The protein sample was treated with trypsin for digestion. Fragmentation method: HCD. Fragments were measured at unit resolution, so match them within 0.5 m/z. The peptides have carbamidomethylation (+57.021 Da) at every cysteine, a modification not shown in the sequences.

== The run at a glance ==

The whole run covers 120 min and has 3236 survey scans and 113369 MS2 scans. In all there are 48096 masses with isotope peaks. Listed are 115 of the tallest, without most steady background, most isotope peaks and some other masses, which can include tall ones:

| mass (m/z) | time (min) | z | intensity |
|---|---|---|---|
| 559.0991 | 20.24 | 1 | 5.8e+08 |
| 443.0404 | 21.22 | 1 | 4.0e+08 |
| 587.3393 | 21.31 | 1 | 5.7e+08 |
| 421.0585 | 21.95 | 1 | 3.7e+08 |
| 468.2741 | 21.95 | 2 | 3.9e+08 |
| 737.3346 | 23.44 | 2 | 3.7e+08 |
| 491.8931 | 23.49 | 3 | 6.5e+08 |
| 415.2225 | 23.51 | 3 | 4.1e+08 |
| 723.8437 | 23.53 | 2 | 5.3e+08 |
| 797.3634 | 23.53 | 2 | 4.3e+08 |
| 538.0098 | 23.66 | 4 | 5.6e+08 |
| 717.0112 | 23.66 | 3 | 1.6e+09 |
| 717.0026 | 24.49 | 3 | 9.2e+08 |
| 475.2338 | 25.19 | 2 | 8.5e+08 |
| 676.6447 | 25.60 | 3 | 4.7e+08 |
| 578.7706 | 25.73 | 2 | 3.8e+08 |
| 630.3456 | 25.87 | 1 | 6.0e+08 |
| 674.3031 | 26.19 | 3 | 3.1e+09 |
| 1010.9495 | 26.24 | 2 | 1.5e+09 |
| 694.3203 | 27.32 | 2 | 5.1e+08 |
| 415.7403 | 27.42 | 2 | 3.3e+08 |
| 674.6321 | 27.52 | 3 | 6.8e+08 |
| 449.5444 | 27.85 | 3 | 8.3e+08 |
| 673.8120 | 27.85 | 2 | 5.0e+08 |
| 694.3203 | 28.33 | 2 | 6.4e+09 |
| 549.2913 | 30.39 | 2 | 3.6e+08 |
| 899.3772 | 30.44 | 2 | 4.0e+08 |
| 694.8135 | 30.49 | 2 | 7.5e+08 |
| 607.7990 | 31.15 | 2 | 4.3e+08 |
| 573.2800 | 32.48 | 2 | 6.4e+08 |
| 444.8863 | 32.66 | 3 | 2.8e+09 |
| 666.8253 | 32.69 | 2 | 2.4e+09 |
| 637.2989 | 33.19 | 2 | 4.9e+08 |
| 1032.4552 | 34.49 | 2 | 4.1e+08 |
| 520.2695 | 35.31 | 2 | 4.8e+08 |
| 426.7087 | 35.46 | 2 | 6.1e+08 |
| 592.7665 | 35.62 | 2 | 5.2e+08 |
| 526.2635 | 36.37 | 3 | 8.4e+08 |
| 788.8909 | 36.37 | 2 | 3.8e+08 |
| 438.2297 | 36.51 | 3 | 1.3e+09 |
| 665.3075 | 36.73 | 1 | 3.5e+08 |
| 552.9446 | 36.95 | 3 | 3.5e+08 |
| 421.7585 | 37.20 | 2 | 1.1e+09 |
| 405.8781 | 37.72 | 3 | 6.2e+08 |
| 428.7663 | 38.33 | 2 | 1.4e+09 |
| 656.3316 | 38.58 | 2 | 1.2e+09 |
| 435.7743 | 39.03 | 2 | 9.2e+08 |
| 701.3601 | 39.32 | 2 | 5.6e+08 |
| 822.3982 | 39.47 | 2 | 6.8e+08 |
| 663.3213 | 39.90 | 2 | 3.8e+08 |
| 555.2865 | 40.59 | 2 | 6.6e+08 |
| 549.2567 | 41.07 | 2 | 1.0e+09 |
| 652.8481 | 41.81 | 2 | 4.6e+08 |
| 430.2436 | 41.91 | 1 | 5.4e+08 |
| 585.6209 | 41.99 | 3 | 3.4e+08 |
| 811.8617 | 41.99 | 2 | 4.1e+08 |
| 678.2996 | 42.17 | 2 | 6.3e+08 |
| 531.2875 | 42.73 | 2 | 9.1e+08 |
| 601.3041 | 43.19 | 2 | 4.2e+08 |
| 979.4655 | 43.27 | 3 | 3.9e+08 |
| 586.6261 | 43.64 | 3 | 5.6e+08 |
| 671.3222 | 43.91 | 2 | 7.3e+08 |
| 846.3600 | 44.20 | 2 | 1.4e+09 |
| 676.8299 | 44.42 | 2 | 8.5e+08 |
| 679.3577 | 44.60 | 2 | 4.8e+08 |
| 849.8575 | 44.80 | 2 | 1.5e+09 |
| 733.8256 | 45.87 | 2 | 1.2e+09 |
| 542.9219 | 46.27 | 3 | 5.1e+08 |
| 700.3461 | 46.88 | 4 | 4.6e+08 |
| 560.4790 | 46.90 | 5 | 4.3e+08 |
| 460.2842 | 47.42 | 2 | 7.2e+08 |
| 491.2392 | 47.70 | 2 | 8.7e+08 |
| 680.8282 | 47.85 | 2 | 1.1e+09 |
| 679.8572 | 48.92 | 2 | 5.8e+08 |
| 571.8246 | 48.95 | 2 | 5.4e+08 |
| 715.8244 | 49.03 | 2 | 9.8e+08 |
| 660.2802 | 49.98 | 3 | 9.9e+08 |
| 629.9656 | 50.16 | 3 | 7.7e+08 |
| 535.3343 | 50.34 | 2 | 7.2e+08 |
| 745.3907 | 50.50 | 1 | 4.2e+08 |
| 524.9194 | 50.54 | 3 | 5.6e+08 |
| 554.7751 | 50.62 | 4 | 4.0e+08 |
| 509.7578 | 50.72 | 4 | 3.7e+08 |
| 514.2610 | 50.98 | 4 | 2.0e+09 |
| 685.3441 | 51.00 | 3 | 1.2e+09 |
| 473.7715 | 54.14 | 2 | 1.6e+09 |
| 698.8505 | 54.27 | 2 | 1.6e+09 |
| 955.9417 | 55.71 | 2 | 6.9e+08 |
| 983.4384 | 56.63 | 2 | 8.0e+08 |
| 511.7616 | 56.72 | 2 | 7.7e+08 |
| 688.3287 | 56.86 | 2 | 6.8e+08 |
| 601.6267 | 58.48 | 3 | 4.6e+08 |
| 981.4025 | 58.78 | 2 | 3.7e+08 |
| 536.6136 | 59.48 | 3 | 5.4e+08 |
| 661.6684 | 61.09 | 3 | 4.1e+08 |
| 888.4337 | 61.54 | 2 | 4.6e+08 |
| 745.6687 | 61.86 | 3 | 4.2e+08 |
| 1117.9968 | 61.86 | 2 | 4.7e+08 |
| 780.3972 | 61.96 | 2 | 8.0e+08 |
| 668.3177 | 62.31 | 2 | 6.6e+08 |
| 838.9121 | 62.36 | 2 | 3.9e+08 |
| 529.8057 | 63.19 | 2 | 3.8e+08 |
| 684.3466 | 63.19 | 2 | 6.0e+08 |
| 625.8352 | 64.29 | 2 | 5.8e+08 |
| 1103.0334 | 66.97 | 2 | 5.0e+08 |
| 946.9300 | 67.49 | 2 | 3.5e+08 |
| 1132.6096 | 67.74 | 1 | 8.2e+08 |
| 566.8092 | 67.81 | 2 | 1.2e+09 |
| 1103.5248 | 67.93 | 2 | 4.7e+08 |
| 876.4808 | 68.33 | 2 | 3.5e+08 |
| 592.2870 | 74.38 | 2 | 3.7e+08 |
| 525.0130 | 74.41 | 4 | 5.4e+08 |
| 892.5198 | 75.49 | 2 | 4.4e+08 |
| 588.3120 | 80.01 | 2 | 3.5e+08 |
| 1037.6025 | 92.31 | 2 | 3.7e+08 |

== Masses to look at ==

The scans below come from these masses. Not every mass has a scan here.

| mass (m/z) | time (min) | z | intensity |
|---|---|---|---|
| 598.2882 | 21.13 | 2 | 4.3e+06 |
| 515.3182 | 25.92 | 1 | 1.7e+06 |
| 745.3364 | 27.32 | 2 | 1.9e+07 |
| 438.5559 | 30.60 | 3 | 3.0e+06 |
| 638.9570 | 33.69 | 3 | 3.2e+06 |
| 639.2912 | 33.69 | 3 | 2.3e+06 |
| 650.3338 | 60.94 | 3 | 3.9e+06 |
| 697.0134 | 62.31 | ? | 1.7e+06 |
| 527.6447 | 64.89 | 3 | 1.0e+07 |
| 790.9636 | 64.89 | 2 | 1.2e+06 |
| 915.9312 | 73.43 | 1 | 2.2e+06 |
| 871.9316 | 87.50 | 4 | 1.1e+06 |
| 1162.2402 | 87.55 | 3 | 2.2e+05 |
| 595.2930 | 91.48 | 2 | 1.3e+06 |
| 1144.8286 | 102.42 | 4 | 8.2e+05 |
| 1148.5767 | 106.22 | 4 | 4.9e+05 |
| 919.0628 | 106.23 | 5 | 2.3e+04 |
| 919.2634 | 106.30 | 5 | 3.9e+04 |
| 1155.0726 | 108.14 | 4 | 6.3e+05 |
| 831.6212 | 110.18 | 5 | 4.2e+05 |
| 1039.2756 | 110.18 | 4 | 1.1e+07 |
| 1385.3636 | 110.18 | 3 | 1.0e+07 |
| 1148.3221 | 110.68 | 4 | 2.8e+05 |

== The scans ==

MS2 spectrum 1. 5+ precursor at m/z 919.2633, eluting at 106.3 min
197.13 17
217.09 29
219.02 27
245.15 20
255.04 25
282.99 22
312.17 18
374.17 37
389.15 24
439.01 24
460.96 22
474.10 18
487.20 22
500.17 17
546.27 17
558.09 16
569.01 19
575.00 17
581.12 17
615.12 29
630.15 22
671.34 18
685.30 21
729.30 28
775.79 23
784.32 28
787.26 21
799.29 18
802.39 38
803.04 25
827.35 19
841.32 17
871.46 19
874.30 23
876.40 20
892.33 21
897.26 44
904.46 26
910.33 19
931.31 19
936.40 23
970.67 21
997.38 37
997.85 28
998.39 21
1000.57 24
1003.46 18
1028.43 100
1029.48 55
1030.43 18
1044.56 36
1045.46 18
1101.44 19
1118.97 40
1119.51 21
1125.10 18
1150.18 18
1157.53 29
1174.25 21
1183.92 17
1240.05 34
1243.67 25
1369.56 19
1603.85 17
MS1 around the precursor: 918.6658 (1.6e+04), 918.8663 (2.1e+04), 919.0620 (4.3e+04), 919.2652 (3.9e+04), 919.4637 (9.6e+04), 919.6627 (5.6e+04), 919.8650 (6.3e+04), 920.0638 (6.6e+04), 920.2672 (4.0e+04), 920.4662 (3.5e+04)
Fragment annotation:
mz,ion
312.17,y_2 +HR
931.31,y_7
1028.43,y_8 +P
1243.67,y_10 +SK
1603.85,y_13 +FVN
802.39,y_13++
1118.97,y_18++
1183.92,y_19++ +E
1240.05,y_20++ +L
827.35,y_20+++
1119.51,b_10
876.40,b_15++
1101.44,b_10-H2O
1029.48,y_8 M+1
Candidates: {"VRTDAFM(ox)PGQSFELRFLVLENEYQVFVNSKPICQFAHR as its M+3 isotope": "about even, 55%", "VRTDAFMP(ox)GQSFELRFLVLENEYQVFVNSKPICQFAHR as its M+3 isotope": "less likely, 30%", "other": "less likely, 15%"}

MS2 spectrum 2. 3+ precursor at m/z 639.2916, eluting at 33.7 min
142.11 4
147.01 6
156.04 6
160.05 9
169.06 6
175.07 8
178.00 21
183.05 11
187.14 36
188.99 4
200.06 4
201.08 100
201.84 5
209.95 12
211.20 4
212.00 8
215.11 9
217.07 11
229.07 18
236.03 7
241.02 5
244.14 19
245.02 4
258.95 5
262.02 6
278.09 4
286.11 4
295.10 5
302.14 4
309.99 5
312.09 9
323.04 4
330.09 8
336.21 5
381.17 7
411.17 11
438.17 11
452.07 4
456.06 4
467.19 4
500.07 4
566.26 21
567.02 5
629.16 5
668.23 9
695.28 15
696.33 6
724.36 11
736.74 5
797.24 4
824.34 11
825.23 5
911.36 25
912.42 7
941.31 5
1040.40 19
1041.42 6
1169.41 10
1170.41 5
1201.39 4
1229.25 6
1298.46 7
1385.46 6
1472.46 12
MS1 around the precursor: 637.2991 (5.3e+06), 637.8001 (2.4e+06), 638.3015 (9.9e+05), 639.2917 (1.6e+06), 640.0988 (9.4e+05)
Fragment annotation:
mz,ion
147.01,y_1 +K
244.14,y_2 +P
381.17,y_3 +H
438.17,y_4 +G
566.26,y_6 +GA
695.28,y_7 +E
824.34,y_8 +E
911.36,y_9 +S
456.06,y_9++
1040.40,y_10 +E
1169.41,y_11 +E
1298.46,y_12 +E
1385.46,y_13 +S
1472.46,y_14 +S
736.74,y_14++
229.07,b_2 +DI
330.09,b_3 +T
212.00,b_2-NH3
312.09,b_3-H2O
201.08,a_2
302.14,a_3
696.33,y_7 M+1
825.23,y_8 M+1
912.42,y_9 M+1
1041.42,y_10 M+1
1170.41,y_11 M+1
Candidates: {"DITLSSEEESEEGAGHPK as its M+1 isotope": "almost certain, 99%"}

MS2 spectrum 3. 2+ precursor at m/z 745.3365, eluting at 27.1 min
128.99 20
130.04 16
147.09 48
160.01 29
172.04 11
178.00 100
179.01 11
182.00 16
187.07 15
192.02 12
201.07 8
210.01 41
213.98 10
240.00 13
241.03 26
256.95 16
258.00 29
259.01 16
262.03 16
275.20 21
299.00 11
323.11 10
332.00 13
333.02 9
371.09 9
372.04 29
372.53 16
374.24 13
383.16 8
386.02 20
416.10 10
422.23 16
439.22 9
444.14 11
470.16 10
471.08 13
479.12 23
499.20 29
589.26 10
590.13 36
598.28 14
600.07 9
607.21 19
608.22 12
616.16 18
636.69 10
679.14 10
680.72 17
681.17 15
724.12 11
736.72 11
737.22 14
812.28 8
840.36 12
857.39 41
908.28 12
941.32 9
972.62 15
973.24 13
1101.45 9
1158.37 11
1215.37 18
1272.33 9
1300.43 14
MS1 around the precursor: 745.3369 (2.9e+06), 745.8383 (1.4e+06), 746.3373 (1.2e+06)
Fragment annotation:
mz,ion
147.09,y_1 +K
275.20,y_2 +Q
422.23,y_3 +F
479.12,y_4 +G
607.21,y_5 +Q
857.39,y_7 +IH
972.62,y_8 +D
1101.45,y_9 +E
1158.37,y_10 +G
636.69,y_12++ +GG
332.00,b_4
128.99,y_1-H2O
589.26,y_5-H2O
590.13,y_5-NH3
840.36,y_7-NH3
371.09,b_5-H2O
256.95,b_3-H2O or y_2-H2O
258.00,y_2-NH3 or b_3-NH3
1215.37,b_12 or y_11
Candidates: {"(carb)-SSGGGEDIHQGFQK": "highly likely, 85%", "other": "less likely, 15%"}

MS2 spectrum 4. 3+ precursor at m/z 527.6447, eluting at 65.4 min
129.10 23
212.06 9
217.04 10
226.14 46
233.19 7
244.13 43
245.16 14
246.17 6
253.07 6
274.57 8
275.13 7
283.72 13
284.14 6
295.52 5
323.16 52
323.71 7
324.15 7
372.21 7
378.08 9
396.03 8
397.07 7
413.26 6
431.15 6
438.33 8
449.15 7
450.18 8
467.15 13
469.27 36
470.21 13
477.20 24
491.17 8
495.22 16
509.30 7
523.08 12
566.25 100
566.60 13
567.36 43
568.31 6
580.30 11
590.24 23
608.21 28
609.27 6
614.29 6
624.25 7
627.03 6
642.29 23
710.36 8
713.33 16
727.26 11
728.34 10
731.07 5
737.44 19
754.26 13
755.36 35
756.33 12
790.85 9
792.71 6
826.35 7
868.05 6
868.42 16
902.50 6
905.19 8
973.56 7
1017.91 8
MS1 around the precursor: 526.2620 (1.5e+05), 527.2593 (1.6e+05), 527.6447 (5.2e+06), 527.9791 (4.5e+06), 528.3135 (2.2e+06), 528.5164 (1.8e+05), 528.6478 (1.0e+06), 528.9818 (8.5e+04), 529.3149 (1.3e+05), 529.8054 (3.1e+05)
Fragment annotation:
mz,ion
244.13,y_2 +PK
372.21,y_3 +K
469.27,y_4 +P
566.25,y_5 +P
283.72,y_5++
713.33,y_6 +F
826.35,y_7 +I
973.56,y_8 +F
580.30,y_10++ +SV
509.30,b_6
608.21,b_7 +V
755.36,b_8 +F
378.08,b_8++
868.42,b_9 +I
129.10,y_1-H2O
226.14,y_2-H2O
491.17,b_6-H2O
590.24,b_7-H2O
470.21,y_4 M+1
609.27,b_7 M+1
756.33,b_8 M+1
Candidates: {"LPGGPSVFIFPPKPK": "almost certain, 99%"}

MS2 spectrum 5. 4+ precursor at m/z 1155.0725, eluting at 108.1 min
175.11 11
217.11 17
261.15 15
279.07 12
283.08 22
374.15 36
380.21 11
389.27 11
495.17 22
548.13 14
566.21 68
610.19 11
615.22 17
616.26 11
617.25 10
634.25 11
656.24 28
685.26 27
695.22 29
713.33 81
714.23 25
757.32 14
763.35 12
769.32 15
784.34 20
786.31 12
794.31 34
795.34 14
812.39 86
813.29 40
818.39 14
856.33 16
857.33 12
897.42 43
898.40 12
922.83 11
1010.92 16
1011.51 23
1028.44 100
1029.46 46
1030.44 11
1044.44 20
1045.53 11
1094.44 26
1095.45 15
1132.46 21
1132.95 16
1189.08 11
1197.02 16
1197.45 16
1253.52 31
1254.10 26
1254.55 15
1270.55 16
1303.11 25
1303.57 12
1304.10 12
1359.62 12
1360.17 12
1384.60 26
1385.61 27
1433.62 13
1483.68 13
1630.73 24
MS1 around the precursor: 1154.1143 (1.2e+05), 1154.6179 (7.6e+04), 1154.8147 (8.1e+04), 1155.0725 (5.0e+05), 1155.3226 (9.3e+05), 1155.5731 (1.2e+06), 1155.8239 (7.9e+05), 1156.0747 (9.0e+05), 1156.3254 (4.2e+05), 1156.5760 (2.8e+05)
Fragment annotation:
mz,ion
175.11,y_1 +R
818.39,y_6
1028.44,y_8 +PI
1385.61,y_11 +NS(fo)K
1254.10,y_20++
1303.57,y_21++ +V
1360.17,y_22++ +L
1433.62,y_23++ +F
1011.51,y_8-NH3 or y_16++
1197.45,y_19++ or b_30+++
1029.46,y_8 M+1
Candidates: {"VRTDAFM(ox)PGQSFELRFLVLENEYQVFVNS(fo)KPICQFAHR": "less likely, 20%", "VRTDAFMP(ox)GQSFELRFLVLENEYQVFVNS(fo)KPICQFAHR": "less likely, 10%", "other": "more likely than not, 70%"}

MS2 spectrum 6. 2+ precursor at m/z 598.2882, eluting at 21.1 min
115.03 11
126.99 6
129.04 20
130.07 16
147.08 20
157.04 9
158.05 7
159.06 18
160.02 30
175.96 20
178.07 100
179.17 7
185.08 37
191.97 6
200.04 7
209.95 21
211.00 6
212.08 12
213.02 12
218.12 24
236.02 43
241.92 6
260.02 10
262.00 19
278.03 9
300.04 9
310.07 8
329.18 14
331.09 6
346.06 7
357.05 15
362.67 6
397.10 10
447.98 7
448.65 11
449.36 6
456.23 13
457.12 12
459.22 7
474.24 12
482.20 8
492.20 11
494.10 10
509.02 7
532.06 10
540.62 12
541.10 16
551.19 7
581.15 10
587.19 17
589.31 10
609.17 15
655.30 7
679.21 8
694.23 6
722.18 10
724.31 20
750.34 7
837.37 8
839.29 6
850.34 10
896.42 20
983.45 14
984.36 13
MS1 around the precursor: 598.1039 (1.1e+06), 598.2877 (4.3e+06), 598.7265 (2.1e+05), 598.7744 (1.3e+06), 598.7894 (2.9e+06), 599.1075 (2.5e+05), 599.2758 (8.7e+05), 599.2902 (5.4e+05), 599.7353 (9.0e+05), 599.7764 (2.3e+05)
Fragment annotation:
mz,ion
147.08,y_1 +K
218.12,y_2 +A
346.06,y_3 +Q
474.24,y_4 +Q
587.19,y_5 +I
724.31,y_6 +H
362.67,y_6++
839.29,y_7 +D
896.42,y_8 +G
448.65,y_8++
983.45,y_9 +S
492.20,y_9++
213.02,b_2 +DP
300.04,b_3 +S
357.05,b_4 +G
609.17,b_6 +DH
722.18,b_7 +I
850.34,b_8 +Q
129.04,y_1-H2O
200.04,y_2-H2O
456.23,y_4-H2O
185.08,a_2
581.15,a_6
694.23,a_7
329.18,y_3-NH3 or a_4
589.31,prec-H2O++
Candidates: {"DPSGDHIQQAK": "almost certain, 99%"}

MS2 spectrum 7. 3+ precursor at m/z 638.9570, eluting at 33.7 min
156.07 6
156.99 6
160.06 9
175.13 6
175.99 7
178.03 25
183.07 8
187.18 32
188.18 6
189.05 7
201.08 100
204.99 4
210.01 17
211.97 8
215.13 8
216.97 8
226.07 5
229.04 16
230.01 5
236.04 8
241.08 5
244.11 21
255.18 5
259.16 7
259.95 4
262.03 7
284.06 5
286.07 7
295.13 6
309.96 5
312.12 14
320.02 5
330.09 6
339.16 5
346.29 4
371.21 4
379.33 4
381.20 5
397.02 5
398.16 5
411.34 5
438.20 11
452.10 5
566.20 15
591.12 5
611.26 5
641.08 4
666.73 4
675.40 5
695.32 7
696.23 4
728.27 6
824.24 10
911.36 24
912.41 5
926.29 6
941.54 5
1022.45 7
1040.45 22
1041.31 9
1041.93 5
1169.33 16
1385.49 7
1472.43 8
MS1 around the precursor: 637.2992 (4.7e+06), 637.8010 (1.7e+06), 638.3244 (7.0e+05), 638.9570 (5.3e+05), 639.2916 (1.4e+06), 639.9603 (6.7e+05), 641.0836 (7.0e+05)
Fragment annotation:
mz,ion
244.11,y_2 +PK
381.20,y_3 +H
438.20,y_4 +G
255.18,y_5++ +A
566.20,y_6 +G
695.32,y_7 +E
824.24,y_8 +E
911.36,y_9 +S
1040.45,y_10 +E
1169.33,y_11 +E
1385.49,y_13 +SE
1472.43,y_14 +S
229.04,b_2 +DI
330.09,b_3 +T
675.40,b_12++
226.07,y_2-H2O
312.12,b_3-H2O
201.08,a_2
912.41,y_9 M+1
1041.31,y_10 M+1
Candidates: {"DITLSSEEESEEGAGHPK": "almost certain, 99%"}

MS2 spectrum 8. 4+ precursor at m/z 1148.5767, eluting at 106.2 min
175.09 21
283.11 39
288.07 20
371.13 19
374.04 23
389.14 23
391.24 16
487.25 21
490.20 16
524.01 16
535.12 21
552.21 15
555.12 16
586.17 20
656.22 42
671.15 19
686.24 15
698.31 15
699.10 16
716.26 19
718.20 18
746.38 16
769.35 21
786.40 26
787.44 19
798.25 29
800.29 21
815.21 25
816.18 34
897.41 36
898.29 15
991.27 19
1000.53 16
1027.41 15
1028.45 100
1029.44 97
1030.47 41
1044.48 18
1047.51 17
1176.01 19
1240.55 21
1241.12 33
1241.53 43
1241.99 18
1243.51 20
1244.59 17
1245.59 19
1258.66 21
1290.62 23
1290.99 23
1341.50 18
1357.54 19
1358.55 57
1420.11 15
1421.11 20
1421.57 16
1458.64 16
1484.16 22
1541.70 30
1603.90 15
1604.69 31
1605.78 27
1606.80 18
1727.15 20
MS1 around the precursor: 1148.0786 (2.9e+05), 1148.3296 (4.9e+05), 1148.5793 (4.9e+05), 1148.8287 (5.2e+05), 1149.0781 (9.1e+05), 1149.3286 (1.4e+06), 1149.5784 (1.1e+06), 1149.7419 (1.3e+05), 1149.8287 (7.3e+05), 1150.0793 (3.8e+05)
Fragment annotation:
mz,ion
175.09,y_1 +R
1028.45,y_8
1243.51,y_10 +SK
1358.55,y_11 +N(deam)
1604.69,y_13 +FV
1240.55,y_20++
1420.11,y_23++ +FLV
991.27,b_9
798.25,b_14++
800.29,y_6-H2O
1341.50,y_11-NH3
1244.59,y_10 M+1
1605.78,y_13 M+1
Candidates: {"VRTDAFM(ox)PGQSFELRFLVLENEYQVFVN(deam)SKPICQFAHR as its M+1 isotope": "less likely, 20%", "VRTDAFM(ox)PGQSFELRFLVLEN(deam)EYQVFVNSKPICQFAHR as its M+1 isotope": "less likely, 10%", "VRTDAFM(ox)PGQSFELRFLVLENEYQVFVNSKPICQFAHR as its M+2 isotope": "less likely, 5%", "other": "more likely than not, 65%"}

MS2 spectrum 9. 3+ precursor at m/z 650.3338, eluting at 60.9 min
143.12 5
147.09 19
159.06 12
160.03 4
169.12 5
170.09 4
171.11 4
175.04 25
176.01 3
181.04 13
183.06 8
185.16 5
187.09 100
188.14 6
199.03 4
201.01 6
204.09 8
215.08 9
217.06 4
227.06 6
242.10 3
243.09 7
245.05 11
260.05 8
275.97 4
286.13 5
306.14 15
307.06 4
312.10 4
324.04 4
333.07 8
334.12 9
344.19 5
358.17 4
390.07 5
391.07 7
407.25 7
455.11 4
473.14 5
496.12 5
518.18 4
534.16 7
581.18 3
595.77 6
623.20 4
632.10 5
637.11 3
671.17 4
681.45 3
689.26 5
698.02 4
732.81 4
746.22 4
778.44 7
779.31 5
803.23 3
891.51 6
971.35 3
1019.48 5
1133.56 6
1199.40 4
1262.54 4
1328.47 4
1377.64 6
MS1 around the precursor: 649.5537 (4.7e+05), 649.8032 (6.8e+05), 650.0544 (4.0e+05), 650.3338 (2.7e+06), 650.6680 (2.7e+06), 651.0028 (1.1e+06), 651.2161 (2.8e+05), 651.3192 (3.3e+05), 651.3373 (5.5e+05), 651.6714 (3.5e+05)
Fragment annotation:
mz,ion
147.09,y_1 +K
260.05,y_2 +L
407.25,y_3 +F
204.09,y_3++
778.44,y_6 +KNE
891.51,y_7 +L
1019.48,y_8 +Q
1133.56,y_9 +N
1377.64,y_11 +DE
689.26,y_11++
215.08,b_2 +TI
344.19,b_3 +E
243.09,y_2-NH3
518.18,y_4-H2O
187.09,a_2
Candidates: {"TIEDLDENQLKNEFLK": "almost certain, 99%"}

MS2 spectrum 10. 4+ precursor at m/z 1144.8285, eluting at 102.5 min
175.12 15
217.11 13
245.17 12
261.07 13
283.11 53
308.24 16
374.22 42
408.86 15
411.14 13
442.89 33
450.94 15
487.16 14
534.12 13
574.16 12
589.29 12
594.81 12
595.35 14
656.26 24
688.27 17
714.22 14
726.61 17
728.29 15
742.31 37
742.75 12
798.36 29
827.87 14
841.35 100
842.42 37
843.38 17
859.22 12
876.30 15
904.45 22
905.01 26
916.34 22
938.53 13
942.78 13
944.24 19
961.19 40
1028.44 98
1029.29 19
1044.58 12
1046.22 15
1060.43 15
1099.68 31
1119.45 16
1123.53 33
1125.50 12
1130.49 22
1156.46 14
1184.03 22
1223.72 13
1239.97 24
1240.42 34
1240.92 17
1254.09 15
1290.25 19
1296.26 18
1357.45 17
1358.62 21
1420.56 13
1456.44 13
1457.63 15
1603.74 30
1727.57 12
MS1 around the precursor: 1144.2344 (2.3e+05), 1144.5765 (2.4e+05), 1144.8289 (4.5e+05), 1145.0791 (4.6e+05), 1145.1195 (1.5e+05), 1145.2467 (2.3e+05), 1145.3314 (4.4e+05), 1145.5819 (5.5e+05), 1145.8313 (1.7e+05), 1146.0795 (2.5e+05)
Fragment annotation:
mz,ion
175.12,y_1 +R
1028.44,y_8
1156.46,y_9 +K
1357.45,y_11 +NS
1603.74,y_13 +FV
1119.45,y_18++
1184.03,y_19++ +E
1240.42,y_20++ +L
1290.25,y_21++ +V
1420.56,y_23++ +FL
411.14,b_7++
1727.57,y_28-H2O++
1029.29,y_8 M+1
Candidates: {"VRTDAFMPGQSFELRFLVLEN(deam)EYQVFVNSKPICQFAHR as its M+2 isotope": "less likely, 35%", "VRTDAFMPGQSFELRFLVLENEYQVFVN(deam)SKPICQFAHR as its M+2 isotope": "less likely, 30%", "VRTDAFMPGQSFELRFLVLENEYQ(deam)VFVNSKPICQFAHR as its M+2 isotope": "less likely, 10%", "VRTDAFMPGQSFELRFLVLENEYQVFVNSKPICQFAHR as its M+3 isotope": "less likely, 5%", "other": "less likely, 20%"}

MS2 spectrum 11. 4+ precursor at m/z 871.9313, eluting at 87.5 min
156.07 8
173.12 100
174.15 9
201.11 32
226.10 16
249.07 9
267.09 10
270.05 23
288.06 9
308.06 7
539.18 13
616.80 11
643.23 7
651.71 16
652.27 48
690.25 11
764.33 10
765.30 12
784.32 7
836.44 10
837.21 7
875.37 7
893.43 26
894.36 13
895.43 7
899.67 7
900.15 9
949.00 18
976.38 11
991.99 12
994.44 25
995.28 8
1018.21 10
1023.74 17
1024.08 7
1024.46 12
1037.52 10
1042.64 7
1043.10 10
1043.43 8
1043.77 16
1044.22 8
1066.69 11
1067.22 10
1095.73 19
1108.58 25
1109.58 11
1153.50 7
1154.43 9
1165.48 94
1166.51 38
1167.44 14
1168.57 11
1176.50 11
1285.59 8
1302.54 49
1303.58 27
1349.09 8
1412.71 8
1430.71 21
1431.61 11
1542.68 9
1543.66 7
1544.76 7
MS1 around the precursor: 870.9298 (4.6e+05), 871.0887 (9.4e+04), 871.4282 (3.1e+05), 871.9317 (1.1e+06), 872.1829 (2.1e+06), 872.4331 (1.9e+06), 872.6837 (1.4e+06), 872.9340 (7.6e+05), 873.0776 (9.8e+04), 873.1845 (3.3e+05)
Fragment annotation:
mz,ion
539.18,y_4
652.27,y_5 +L
765.30,y_6 +I
836.44,y_7 +A
893.43,y_8 +G
994.44,y_9 +T
1108.58,y_10 +N
1165.48,y_11 +G
1302.54,y_12 +H
1430.71,y_13 +Q
1176.50,y_20++
784.32,y_20+++
1349.09,y_23++ +CAD
899.67,y_23+++
949.00,y_24+++ +F
1023.74,y_26+++ +PQ
1043.10,y_27+++ +G
1066.69,y_28+++ +A
1095.73,y_29+++ +S
201.11,b_2 +SL
288.06,b_3 +S
875.37,y_8-H2O
1285.59,y_12-NH3
1412.71,y_13-H2O
173.12,a_2
270.05,b_3-H2O or y_4++
976.38,y_17++ or y_9-H2O
894.36,y_8 M+1
995.28,y_9 M+1
1109.58,y_10 M+1
1166.51,y_11 M+1
1303.58,y_12 M+1
1431.61,y_13 M+1
Candidates: {"SLSAGPQFCADRPFLFFIQHGNTGAILFCGR": "almost certain, 99%"}

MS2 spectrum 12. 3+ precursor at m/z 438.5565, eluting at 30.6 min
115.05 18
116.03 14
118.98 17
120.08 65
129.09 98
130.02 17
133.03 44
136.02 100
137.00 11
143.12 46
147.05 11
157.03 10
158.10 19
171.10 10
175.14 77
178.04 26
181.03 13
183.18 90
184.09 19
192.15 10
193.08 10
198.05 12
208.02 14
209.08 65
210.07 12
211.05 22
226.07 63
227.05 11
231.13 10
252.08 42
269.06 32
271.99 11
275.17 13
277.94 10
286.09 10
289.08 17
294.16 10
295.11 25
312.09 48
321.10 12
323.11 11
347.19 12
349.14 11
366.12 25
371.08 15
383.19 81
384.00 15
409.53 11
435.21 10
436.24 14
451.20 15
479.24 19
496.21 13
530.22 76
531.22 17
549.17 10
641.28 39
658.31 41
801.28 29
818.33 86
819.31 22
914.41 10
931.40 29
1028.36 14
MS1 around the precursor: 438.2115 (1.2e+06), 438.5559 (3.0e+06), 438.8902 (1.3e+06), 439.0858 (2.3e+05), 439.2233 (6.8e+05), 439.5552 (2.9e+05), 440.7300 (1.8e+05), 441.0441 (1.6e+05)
Fragment annotation:
mz,ion
175.14,y_1 +R
312.09,y_2 +H
530.22,y_4 +FA
658.31,y_5 +Q
818.33,y_6 +C
409.53,y_6++
1028.36,y_8 +PI
286.09,b_2 +(carb)-NK
496.21,b_4 +PI
294.16,y_2-H2O
295.11,y_2-NH3
801.28,y_6-NH3
269.06,b_2-NH3
479.24,b_4-NH3
157.03,y_1-H2O or y_2++
158.10,b_1 or y_1-NH3
192.15,b_3++ or y_3++
366.12,b_3-NH3 or y_3-NH3
383.19,y_3 or b_3
914.41,y_7-NH3 or b_7-NH3
931.40,y_7 or b_7
120.08,F immonium
531.22,y_4 M+1
819.31,y_6 M+1
Candidates: {"(carb)-NKPICQFAHR": "highly likely, 90%"}

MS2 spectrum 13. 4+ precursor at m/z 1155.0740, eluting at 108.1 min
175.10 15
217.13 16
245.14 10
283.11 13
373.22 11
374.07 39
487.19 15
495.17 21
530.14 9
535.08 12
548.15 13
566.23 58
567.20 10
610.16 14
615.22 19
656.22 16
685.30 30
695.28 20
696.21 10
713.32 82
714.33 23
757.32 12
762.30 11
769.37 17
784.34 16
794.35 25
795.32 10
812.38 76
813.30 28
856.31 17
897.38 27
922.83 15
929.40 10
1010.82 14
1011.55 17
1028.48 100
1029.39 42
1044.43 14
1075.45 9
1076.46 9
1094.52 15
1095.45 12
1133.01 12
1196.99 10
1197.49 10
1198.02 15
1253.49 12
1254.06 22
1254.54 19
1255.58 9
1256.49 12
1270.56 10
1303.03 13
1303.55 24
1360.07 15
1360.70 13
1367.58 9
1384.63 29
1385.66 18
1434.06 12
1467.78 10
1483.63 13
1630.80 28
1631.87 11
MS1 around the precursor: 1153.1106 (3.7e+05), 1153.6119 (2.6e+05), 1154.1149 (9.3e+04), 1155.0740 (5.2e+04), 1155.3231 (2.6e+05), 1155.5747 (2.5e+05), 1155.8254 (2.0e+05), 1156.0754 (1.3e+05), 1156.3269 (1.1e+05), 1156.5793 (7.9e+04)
Fragment annotation:
mz,ion
175.10,y_1 +R
530.14,y_4 +FAH
1028.48,y_8
1133.01,y_18++
1198.02,y_19++ +E
1254.06,y_20++ +L
1303.55,y_21++ +V
1360.07,y_22++ +L
1434.06,y_23++ +F
1367.58,y_11-H2O
1467.78,y_12-NH3
1011.55,y_16++ or y_8-NH3
1029.39,y_8 M+1
Candidates: {"VRTDAFM(ox)PGQSFELRFLVLENEYQVFVNS(fo)KPICQFAHR": "less likely, 20%", "VRTDAFMP(ox)GQSFELRFLVLENEYQVFVNS(fo)KPICQFAHR": "less likely, 10%", "other": "more likely than not, 70%"}

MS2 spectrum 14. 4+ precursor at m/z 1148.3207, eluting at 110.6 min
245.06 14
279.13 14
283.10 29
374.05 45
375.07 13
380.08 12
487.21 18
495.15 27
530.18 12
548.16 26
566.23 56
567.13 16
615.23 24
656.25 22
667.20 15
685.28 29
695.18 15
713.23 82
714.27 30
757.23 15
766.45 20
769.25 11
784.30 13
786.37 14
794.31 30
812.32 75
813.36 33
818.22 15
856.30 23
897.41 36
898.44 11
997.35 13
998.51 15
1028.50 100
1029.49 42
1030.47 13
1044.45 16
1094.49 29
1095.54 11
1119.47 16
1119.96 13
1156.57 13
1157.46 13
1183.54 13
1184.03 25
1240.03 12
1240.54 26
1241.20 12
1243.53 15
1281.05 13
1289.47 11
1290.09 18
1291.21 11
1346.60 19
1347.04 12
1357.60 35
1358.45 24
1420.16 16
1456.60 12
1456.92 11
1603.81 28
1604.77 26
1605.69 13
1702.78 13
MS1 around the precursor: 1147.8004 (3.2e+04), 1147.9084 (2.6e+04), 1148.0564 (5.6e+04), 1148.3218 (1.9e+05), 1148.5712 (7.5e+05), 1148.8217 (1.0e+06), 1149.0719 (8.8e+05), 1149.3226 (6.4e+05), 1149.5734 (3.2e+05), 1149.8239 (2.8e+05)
Fragment annotation:
mz,ion
530.18,y_4
818.22,y_6 +CQ
1028.50,y_8 +PI
1156.57,y_9 +K
1243.53,y_10 +S
1357.60,y_11 +N
1456.60,y_12 +V
1603.81,y_13 +F
1702.78,y_14 +V
1184.03,y_19++
1240.54,y_20++ +L
1346.60,y_22++ +LV
1420.16,y_23++ +F
1119.47,b_10
1290.09,y_21++ or b_22-H2O++
1029.49,y_8 M+1
1358.45,y_11 M+1
1604.77,y_13 M+1
Candidates: {"VRTDAFM(ox)PGQSFELRFLVLEN(deam)EYQVFVNSKPICQFAHR": "more likely than not, 75%", "VRTDAFM(ox)PGQSFELRFLVLENEYQVFVN(deam)SKPICQFAHR": "less likely, 5%", "other": "less likely, 20%"}

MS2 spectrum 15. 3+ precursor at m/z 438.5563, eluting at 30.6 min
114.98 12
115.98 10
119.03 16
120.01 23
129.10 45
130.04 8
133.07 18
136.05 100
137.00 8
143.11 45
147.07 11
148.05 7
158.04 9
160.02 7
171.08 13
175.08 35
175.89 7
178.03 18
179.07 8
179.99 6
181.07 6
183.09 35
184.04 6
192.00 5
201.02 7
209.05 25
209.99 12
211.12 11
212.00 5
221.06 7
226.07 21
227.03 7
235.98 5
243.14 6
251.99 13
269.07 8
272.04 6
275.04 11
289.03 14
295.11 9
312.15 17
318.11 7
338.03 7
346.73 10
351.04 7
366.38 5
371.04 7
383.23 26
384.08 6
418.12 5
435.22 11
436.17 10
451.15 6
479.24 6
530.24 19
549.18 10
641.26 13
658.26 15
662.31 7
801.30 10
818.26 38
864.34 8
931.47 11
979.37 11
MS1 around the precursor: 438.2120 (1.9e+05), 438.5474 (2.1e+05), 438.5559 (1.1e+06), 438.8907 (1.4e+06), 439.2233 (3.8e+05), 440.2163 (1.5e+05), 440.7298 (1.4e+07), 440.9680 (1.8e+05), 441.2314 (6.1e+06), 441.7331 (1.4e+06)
The same precursor as scan 12 and at about the same time. The peaks in common include scan 12's y_1, y_2, y_4, y_5 and y_6.
Fragment annotation:
mz,ion
175.08,y_1 +R
312.15,y_2 +H
383.23,y_3 +A
530.24,y_4 +F
658.26,y_5 +Q
818.26,y_6 +C
158.04,b_1 +(carb)-N
295.11,y_2-NH3
641.26,y_5-NH3
801.30,y_6-NH3
269.07,b_2-NH3
479.24,b_4-NH3
931.47,y_7 or b_7
120.01,F immonium
384.08,y_3 M+1
Candidates: {"(carb)-NKPICQFAHR": "about even, 50%", "other": "about even, 50%"}

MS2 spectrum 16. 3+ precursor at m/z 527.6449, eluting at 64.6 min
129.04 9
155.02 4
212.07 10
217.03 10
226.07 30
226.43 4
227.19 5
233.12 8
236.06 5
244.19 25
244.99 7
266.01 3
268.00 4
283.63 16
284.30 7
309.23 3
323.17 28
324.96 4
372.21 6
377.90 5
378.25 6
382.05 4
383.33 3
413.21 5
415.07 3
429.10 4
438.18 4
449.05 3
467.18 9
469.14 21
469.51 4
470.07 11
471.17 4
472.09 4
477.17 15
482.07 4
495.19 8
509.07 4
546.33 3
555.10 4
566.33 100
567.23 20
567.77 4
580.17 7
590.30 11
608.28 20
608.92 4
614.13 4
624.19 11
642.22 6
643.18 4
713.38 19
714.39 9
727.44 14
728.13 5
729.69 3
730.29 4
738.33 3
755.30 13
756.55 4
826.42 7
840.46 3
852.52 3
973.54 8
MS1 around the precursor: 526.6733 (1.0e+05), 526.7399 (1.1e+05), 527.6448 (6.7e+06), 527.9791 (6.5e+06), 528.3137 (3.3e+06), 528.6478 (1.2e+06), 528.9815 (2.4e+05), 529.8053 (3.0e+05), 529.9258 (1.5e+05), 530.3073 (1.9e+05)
The same precursor as scan 4. Recurring here: that scan's y_2, y_3, y_4, y_5, y_5++, y_6, y_7 and y_8.
Fragment annotation:
mz,ion
244.19,y_2 +PK
372.21,y_3 +K
469.14,y_4 +P
566.33,y_5 +P
283.63,y_5++
713.38,y_6 +F
826.42,y_7 +I
973.54,y_8 +F
608.28,b_7
755.30,b_8 +F
378.25,b_8++
129.04,y_1-H2O
226.07,y_2-H2O
590.30,b_7-H2O
567.23,y_5 M+1
714.39,y_6 M+1
Candidates: {"LPGGPSVFIFPPKPK": "almost certain, 99%"}

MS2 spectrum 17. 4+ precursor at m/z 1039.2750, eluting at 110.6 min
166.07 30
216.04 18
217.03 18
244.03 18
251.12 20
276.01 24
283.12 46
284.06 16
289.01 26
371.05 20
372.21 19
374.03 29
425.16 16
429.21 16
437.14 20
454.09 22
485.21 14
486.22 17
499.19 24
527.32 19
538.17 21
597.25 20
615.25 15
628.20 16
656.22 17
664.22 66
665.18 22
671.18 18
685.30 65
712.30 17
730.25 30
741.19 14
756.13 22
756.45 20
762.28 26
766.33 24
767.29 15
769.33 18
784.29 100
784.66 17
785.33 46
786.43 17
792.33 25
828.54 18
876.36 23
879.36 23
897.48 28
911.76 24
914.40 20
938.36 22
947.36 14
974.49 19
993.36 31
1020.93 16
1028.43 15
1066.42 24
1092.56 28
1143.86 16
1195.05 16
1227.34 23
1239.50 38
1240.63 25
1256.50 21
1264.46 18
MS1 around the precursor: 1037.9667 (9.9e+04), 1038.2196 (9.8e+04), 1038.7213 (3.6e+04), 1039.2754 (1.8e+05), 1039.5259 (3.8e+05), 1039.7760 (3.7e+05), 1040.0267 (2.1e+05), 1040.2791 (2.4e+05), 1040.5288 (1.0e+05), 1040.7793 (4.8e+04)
Fragment annotation:
mz,ion
166.07,y_1 +F
454.09,y_3 +CQ
664.22,y_5 +PI
792.33,y_6 +K
879.36,y_7 +S
993.36,y_8 +N
1092.56,y_9 +V
1239.50,y_10 +F
251.12,b_2 +LH
538.17,b_5 +TDA
685.30,b_6 +F
784.29,b_7 +V
938.36,b_9 +PG
1066.42,b_10 +Q
914.40,b_16++
1020.93,b_18++ +LV
276.01,y_2-H2O
766.33,b_7-H2O
665.18,y_5 M+1
767.29,b_7-H2O M+1
1240.63,y_10 M+1
Candidates: {"LHTDAFVPGQPFELQFLVLENEYQVFVNSKPICQF": "almost certain, 99%"}

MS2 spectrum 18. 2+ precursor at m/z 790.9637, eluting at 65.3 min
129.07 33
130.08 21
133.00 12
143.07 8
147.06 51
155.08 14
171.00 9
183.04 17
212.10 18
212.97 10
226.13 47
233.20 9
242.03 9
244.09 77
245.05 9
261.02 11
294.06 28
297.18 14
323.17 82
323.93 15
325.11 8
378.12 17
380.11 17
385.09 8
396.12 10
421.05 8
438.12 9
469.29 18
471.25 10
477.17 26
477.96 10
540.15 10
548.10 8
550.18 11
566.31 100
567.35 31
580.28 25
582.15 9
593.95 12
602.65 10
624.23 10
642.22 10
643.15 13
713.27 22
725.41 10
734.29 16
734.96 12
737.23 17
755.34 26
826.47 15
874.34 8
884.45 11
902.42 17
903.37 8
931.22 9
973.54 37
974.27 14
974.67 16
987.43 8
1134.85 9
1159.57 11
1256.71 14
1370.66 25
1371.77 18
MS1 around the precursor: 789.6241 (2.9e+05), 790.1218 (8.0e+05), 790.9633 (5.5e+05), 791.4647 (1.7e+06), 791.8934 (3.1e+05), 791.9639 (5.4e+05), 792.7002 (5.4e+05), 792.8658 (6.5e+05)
The same neutral mass as scan 16, at another charge. Recurring here: that scan's b_8, y_2, y_4, y_5, y_6, y_7 and y_8.
Fragment annotation:
mz,ion
147.06,y_1 +K
244.09,y_2 +P
469.29,y_4 +PK
566.31,y_5 +P
713.27,y_6 +F
826.47,y_7 +I
973.54,y_8 +F
1159.57,y_10 +SV
1256.71,y_11 +P
1370.66,y_13 +GG
734.29,y_14++ +P
325.11,b_4
755.34,b_8
129.07,y_1-H2O
226.13,y_2-H2O
183.04,a_2
297.18,a_4
580.28,y_10++ or a_7
567.35,y_5 M+1
1371.77,y_13 M+1
Candidates: {"LPGGPSVFIFPPKPK": "almost certain, 99%"}

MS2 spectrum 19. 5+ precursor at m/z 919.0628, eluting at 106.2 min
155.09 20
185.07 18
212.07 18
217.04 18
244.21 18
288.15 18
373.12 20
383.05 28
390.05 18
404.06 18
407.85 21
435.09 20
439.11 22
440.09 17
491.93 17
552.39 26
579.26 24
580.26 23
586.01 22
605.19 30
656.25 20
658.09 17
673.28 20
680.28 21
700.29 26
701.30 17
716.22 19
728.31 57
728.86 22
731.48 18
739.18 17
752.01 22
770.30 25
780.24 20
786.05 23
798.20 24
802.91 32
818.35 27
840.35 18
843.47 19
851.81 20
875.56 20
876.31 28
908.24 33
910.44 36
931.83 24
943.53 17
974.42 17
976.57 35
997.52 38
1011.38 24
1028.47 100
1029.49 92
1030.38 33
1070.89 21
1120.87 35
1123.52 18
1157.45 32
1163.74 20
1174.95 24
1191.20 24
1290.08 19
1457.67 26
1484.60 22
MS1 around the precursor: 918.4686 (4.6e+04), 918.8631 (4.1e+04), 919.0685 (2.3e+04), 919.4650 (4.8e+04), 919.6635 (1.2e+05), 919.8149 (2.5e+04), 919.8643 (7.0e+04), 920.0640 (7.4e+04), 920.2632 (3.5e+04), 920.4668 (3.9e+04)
Fragment annotation:
mz,ion
383.05,y_3 +AHR
658.09,y_5 +QF
818.35,y_6 +C
1028.47,y_8 +PI
728.86,y_12++
802.91,y_13++ +F
997.52,y_16++ +YQV
876.31,b_15++
1011.38,y_8-NH3
673.28,b_6-NH3
974.42,b_9-NH3
Candidates: {"VRTDAFM(ox)PGQSFELRFLVLENEYQVFVNSKPICQFAHR as its M+2 isotope": "less likely, 35%", "VRTDAFMP(ox)GQSFELRFLVLENEYQVFVNSKPICQFAHR as its M+2 isotope": "less likely, 25%", "VRTDAFM(ox)PGQSFELRFLVLEN(deam)EYQVFVNSKPICQFAHR as its M+1 isotope": "less likely, 15%", "other": "less likely, 25%"}

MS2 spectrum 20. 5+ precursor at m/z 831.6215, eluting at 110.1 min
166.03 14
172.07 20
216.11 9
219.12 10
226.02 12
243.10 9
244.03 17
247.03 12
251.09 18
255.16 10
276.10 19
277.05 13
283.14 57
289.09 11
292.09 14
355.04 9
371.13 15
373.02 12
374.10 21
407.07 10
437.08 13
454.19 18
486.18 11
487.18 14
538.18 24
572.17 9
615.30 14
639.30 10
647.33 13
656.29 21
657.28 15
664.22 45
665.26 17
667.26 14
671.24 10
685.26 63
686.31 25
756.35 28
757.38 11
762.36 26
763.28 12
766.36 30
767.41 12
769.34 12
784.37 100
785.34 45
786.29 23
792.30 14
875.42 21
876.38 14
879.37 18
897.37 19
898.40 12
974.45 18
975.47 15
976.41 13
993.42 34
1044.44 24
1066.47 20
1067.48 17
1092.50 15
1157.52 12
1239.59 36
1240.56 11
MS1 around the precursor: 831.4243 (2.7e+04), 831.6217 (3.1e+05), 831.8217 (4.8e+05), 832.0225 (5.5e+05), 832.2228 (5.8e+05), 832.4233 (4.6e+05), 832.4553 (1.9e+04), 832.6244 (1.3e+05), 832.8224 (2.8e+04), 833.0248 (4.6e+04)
Same neutral mass as scan 17, in a different charge state and at about the same time. Shared peaks include scan 17's y_1, y_3, y_5, y_6, y_7, y_8, y_9 and y_10.
Fragment annotation:
mz,ion
166.03,y_1 +F
454.19,y_3 +CQ
664.22,y_5 +PI
792.30,y_6 +K
879.37,y_7 +S
993.42,y_8 +N
1092.50,y_9 +V
1239.59,y_10 +F
251.09,b_2 +LH
538.18,b_5 +TDA
685.26,b_6 +F
784.37,b_7 +V
1066.47,b_10 +PGQ
276.10,y_2-H2O
437.08,y_3-NH3
667.26,b_6-H2O
766.36,b_7-H2O
756.35,a_7
665.26,y_5 M+1
686.31,b_6 M+1
767.41,b_7-H2O M+1
785.34,b_7 M+1
1067.48,b_10 M+1
1240.56,y_10 M+1
Candidates: {"LHTDAFVPGQPFELQFLVLENEYQVFVNSKPICQF": "highly likely, 90%"}

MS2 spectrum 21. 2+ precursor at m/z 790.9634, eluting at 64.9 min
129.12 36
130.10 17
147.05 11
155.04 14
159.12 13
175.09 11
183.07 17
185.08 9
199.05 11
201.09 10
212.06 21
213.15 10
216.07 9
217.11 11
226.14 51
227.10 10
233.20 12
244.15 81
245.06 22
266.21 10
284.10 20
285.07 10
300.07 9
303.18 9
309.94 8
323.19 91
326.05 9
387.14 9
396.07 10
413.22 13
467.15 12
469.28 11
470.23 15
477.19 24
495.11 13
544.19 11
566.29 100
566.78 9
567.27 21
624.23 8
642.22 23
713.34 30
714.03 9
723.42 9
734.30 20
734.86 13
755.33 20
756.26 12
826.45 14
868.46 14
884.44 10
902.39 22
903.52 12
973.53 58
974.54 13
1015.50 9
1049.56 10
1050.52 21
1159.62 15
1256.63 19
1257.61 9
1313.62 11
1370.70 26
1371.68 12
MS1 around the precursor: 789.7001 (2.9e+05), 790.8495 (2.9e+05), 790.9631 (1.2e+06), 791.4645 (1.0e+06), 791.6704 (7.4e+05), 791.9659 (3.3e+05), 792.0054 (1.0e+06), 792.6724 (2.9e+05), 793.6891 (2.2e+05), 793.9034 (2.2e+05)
Same neutral mass as scan 4, at another charge. Recurring here: scan 4's b_8, b_9, y_2, y_4, y_5, y_6, y_7 and y_8.
Fragment annotation:
mz,ion
147.05,y_1 +K
244.15,y_2 +P
469.28,y_4 +PK
566.29,y_5 +P
713.34,y_6 +F
826.45,y_7 +I
973.53,y_8 +F
1159.62,y_10 +SV
1256.63,y_11 +P
1313.62,y_12 +G
1370.70,y_13 +G
755.33,b_8
868.46,b_9 +I
1015.50,b_10 +F
129.12,y_1-H2O
226.14,y_2-H2O
183.07,a_2
756.26,b_8 M+1
974.54,y_8 M+1
1257.61,y_11 M+1
1371.68,y_13 M+1
Candidates: {"LPGGPSVFIFPPKPK": "almost certain, 99%"}

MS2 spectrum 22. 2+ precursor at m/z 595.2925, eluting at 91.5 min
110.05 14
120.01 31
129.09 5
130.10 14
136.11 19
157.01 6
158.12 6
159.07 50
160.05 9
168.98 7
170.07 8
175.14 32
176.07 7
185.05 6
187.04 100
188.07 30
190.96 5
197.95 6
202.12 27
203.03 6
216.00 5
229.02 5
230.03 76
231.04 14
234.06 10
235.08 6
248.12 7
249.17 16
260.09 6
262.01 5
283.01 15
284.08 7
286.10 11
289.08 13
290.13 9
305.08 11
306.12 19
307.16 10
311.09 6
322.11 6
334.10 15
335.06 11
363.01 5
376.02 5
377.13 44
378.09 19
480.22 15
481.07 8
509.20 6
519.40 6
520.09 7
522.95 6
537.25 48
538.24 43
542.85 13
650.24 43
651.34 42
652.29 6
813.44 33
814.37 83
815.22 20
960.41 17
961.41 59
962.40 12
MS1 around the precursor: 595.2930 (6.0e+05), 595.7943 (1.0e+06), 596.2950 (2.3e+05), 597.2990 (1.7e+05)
Fragment annotation:
mz,ion
175.14,y_1 +R
322.11,y_2 +F
480.22,y_4 +SA
537.25,y_5 +G
650.24,y_6 +I
813.44,y_7 +Y
960.41,y_8 +F
230.03,b_1 +(carb)-W
377.13,b_2 +F
157.01,y_1-H2O
158.12,y_1-NH3
305.08,y_2-NH3
260.09,y_5-H2O++
202.12,a_1
120.01,F immonium
136.11,Y immonium
159.07,W immonium
Candidates: {"(carb)-WFYIGSAFR": "highly likely, 90%"}

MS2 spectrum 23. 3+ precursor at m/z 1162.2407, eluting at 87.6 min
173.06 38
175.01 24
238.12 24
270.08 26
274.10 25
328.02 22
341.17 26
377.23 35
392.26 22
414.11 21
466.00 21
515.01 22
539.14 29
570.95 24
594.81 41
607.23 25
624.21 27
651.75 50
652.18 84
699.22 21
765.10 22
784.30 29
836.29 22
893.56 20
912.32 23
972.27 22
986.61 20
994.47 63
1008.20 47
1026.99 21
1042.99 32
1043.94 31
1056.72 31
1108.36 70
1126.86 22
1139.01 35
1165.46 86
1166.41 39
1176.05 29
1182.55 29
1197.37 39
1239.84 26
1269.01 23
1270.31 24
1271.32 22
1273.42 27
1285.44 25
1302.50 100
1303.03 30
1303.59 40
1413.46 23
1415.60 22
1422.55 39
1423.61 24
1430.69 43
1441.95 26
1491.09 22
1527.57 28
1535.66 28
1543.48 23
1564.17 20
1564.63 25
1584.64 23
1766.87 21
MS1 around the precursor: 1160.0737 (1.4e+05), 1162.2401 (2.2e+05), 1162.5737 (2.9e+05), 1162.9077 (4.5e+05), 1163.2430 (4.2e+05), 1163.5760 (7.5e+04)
The same neutral mass as scan 11, at another charge and at about the same time. Shared peaks include that scan's y_8, y_9, y_10, y_11, y_12, y_13, y_20++ and y_27+++.
Fragment annotation:
mz,ion
175.01,y_1 +R
392.26,y_3 +CG
539.14,y_4 +F
652.18,y_5 +L
765.10,y_6 +I
836.29,y_7 +A
893.56,y_8 +G
994.47,y_9 +T
1108.36,y_10 +N
1165.46,y_11 +G
1302.50,y_12 +H
651.75,y_12++
1430.69,y_13 +Q
1543.48,y_14 +I
1176.05,y_20++
1269.01,y_22++ +AD
1422.55,y_24++ +FC
1535.66,y_26++ +PQ
1564.17,y_27++ +G
1042.99,y_27+++
1285.44,y_12-NH3
341.17,b_4-H2O
624.21,b_7-NH3
1273.42,b_12-NH3
173.06,a_2
270.08,b_3-H2O or y_4++
1166.41,y_11 M+1
Candidates: {"SLSAGPQFCADRPFLFFIQHGNTGAILFCGR": "almost certain, 99%"}

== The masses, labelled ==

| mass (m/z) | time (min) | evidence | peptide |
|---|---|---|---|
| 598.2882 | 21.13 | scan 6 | DPSGDHIQQAK |
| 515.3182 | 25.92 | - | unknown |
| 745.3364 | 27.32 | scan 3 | (carb)-SSGGGEDIHQGFQK |
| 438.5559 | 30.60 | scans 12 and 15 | (carb)-NKPICQFAHR |
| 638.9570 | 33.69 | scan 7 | DITLSSEEESEEGAGHPK |
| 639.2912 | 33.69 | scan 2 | DITLSSEEESEEGAGHPK as its M+1 isotope |
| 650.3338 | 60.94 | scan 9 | TIEDLDENQLKNEFLK |
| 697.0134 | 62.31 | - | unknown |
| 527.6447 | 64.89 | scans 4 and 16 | LPGGPSVFIFPPKPK |
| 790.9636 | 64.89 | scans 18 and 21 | LPGGPSVFIFPPKPK |
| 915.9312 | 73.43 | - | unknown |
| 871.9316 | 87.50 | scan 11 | SLSAGPQFCADRPFLFFIQHGNTGAILFCGR |
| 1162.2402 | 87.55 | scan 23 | SLSAGPQFCADRPFLFFIQHGNTGAILFCGR |
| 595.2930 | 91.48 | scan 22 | (carb)-WFYIGSAFR |
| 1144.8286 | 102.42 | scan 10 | VRTDAFMPGQSFELRFLVLEN(deam)EYQVFVNSKPICQFAHR as its M+2 isotope (only a guess) |
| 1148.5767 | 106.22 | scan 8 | VRTDAFM(ox)PGQSFELRFLVLENEYQVFVN(deam)SKPICQFAHR as its M+1 isotope (only a guess) |
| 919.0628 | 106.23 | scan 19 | VRTDAFM(ox)PGQSFELRFLVLENEYQVFVNSKPICQFAHR as its M+2 isotope (only a guess) |
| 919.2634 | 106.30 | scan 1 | VRTDAFM(ox)PGQSFELRFLVLENEYQVFVNSKPICQFAHR as its M+3 isotope (site uncertain) |
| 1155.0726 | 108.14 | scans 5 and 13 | VRTDAFM(ox)PGQSFELRFLVLENEYQVFVNS(fo)KPICQFAHR (only a guess) |
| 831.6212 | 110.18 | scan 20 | LHTDAFVPGQPFELQFLVLENEYQVFVNSKPICQF |
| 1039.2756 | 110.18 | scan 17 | LHTDAFVPGQPFELQFLVLENEYQVFVNSKPICQF |
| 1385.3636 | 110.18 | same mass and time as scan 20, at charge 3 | LHTDAFVPGQPFELQFLVLENEYQVFVNSKPICQF |
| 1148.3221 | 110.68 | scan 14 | VRTDAFM(ox)PGQSFELRFLVLEN(deam)EYQVFVNSKPICQFAHR (uncertain) |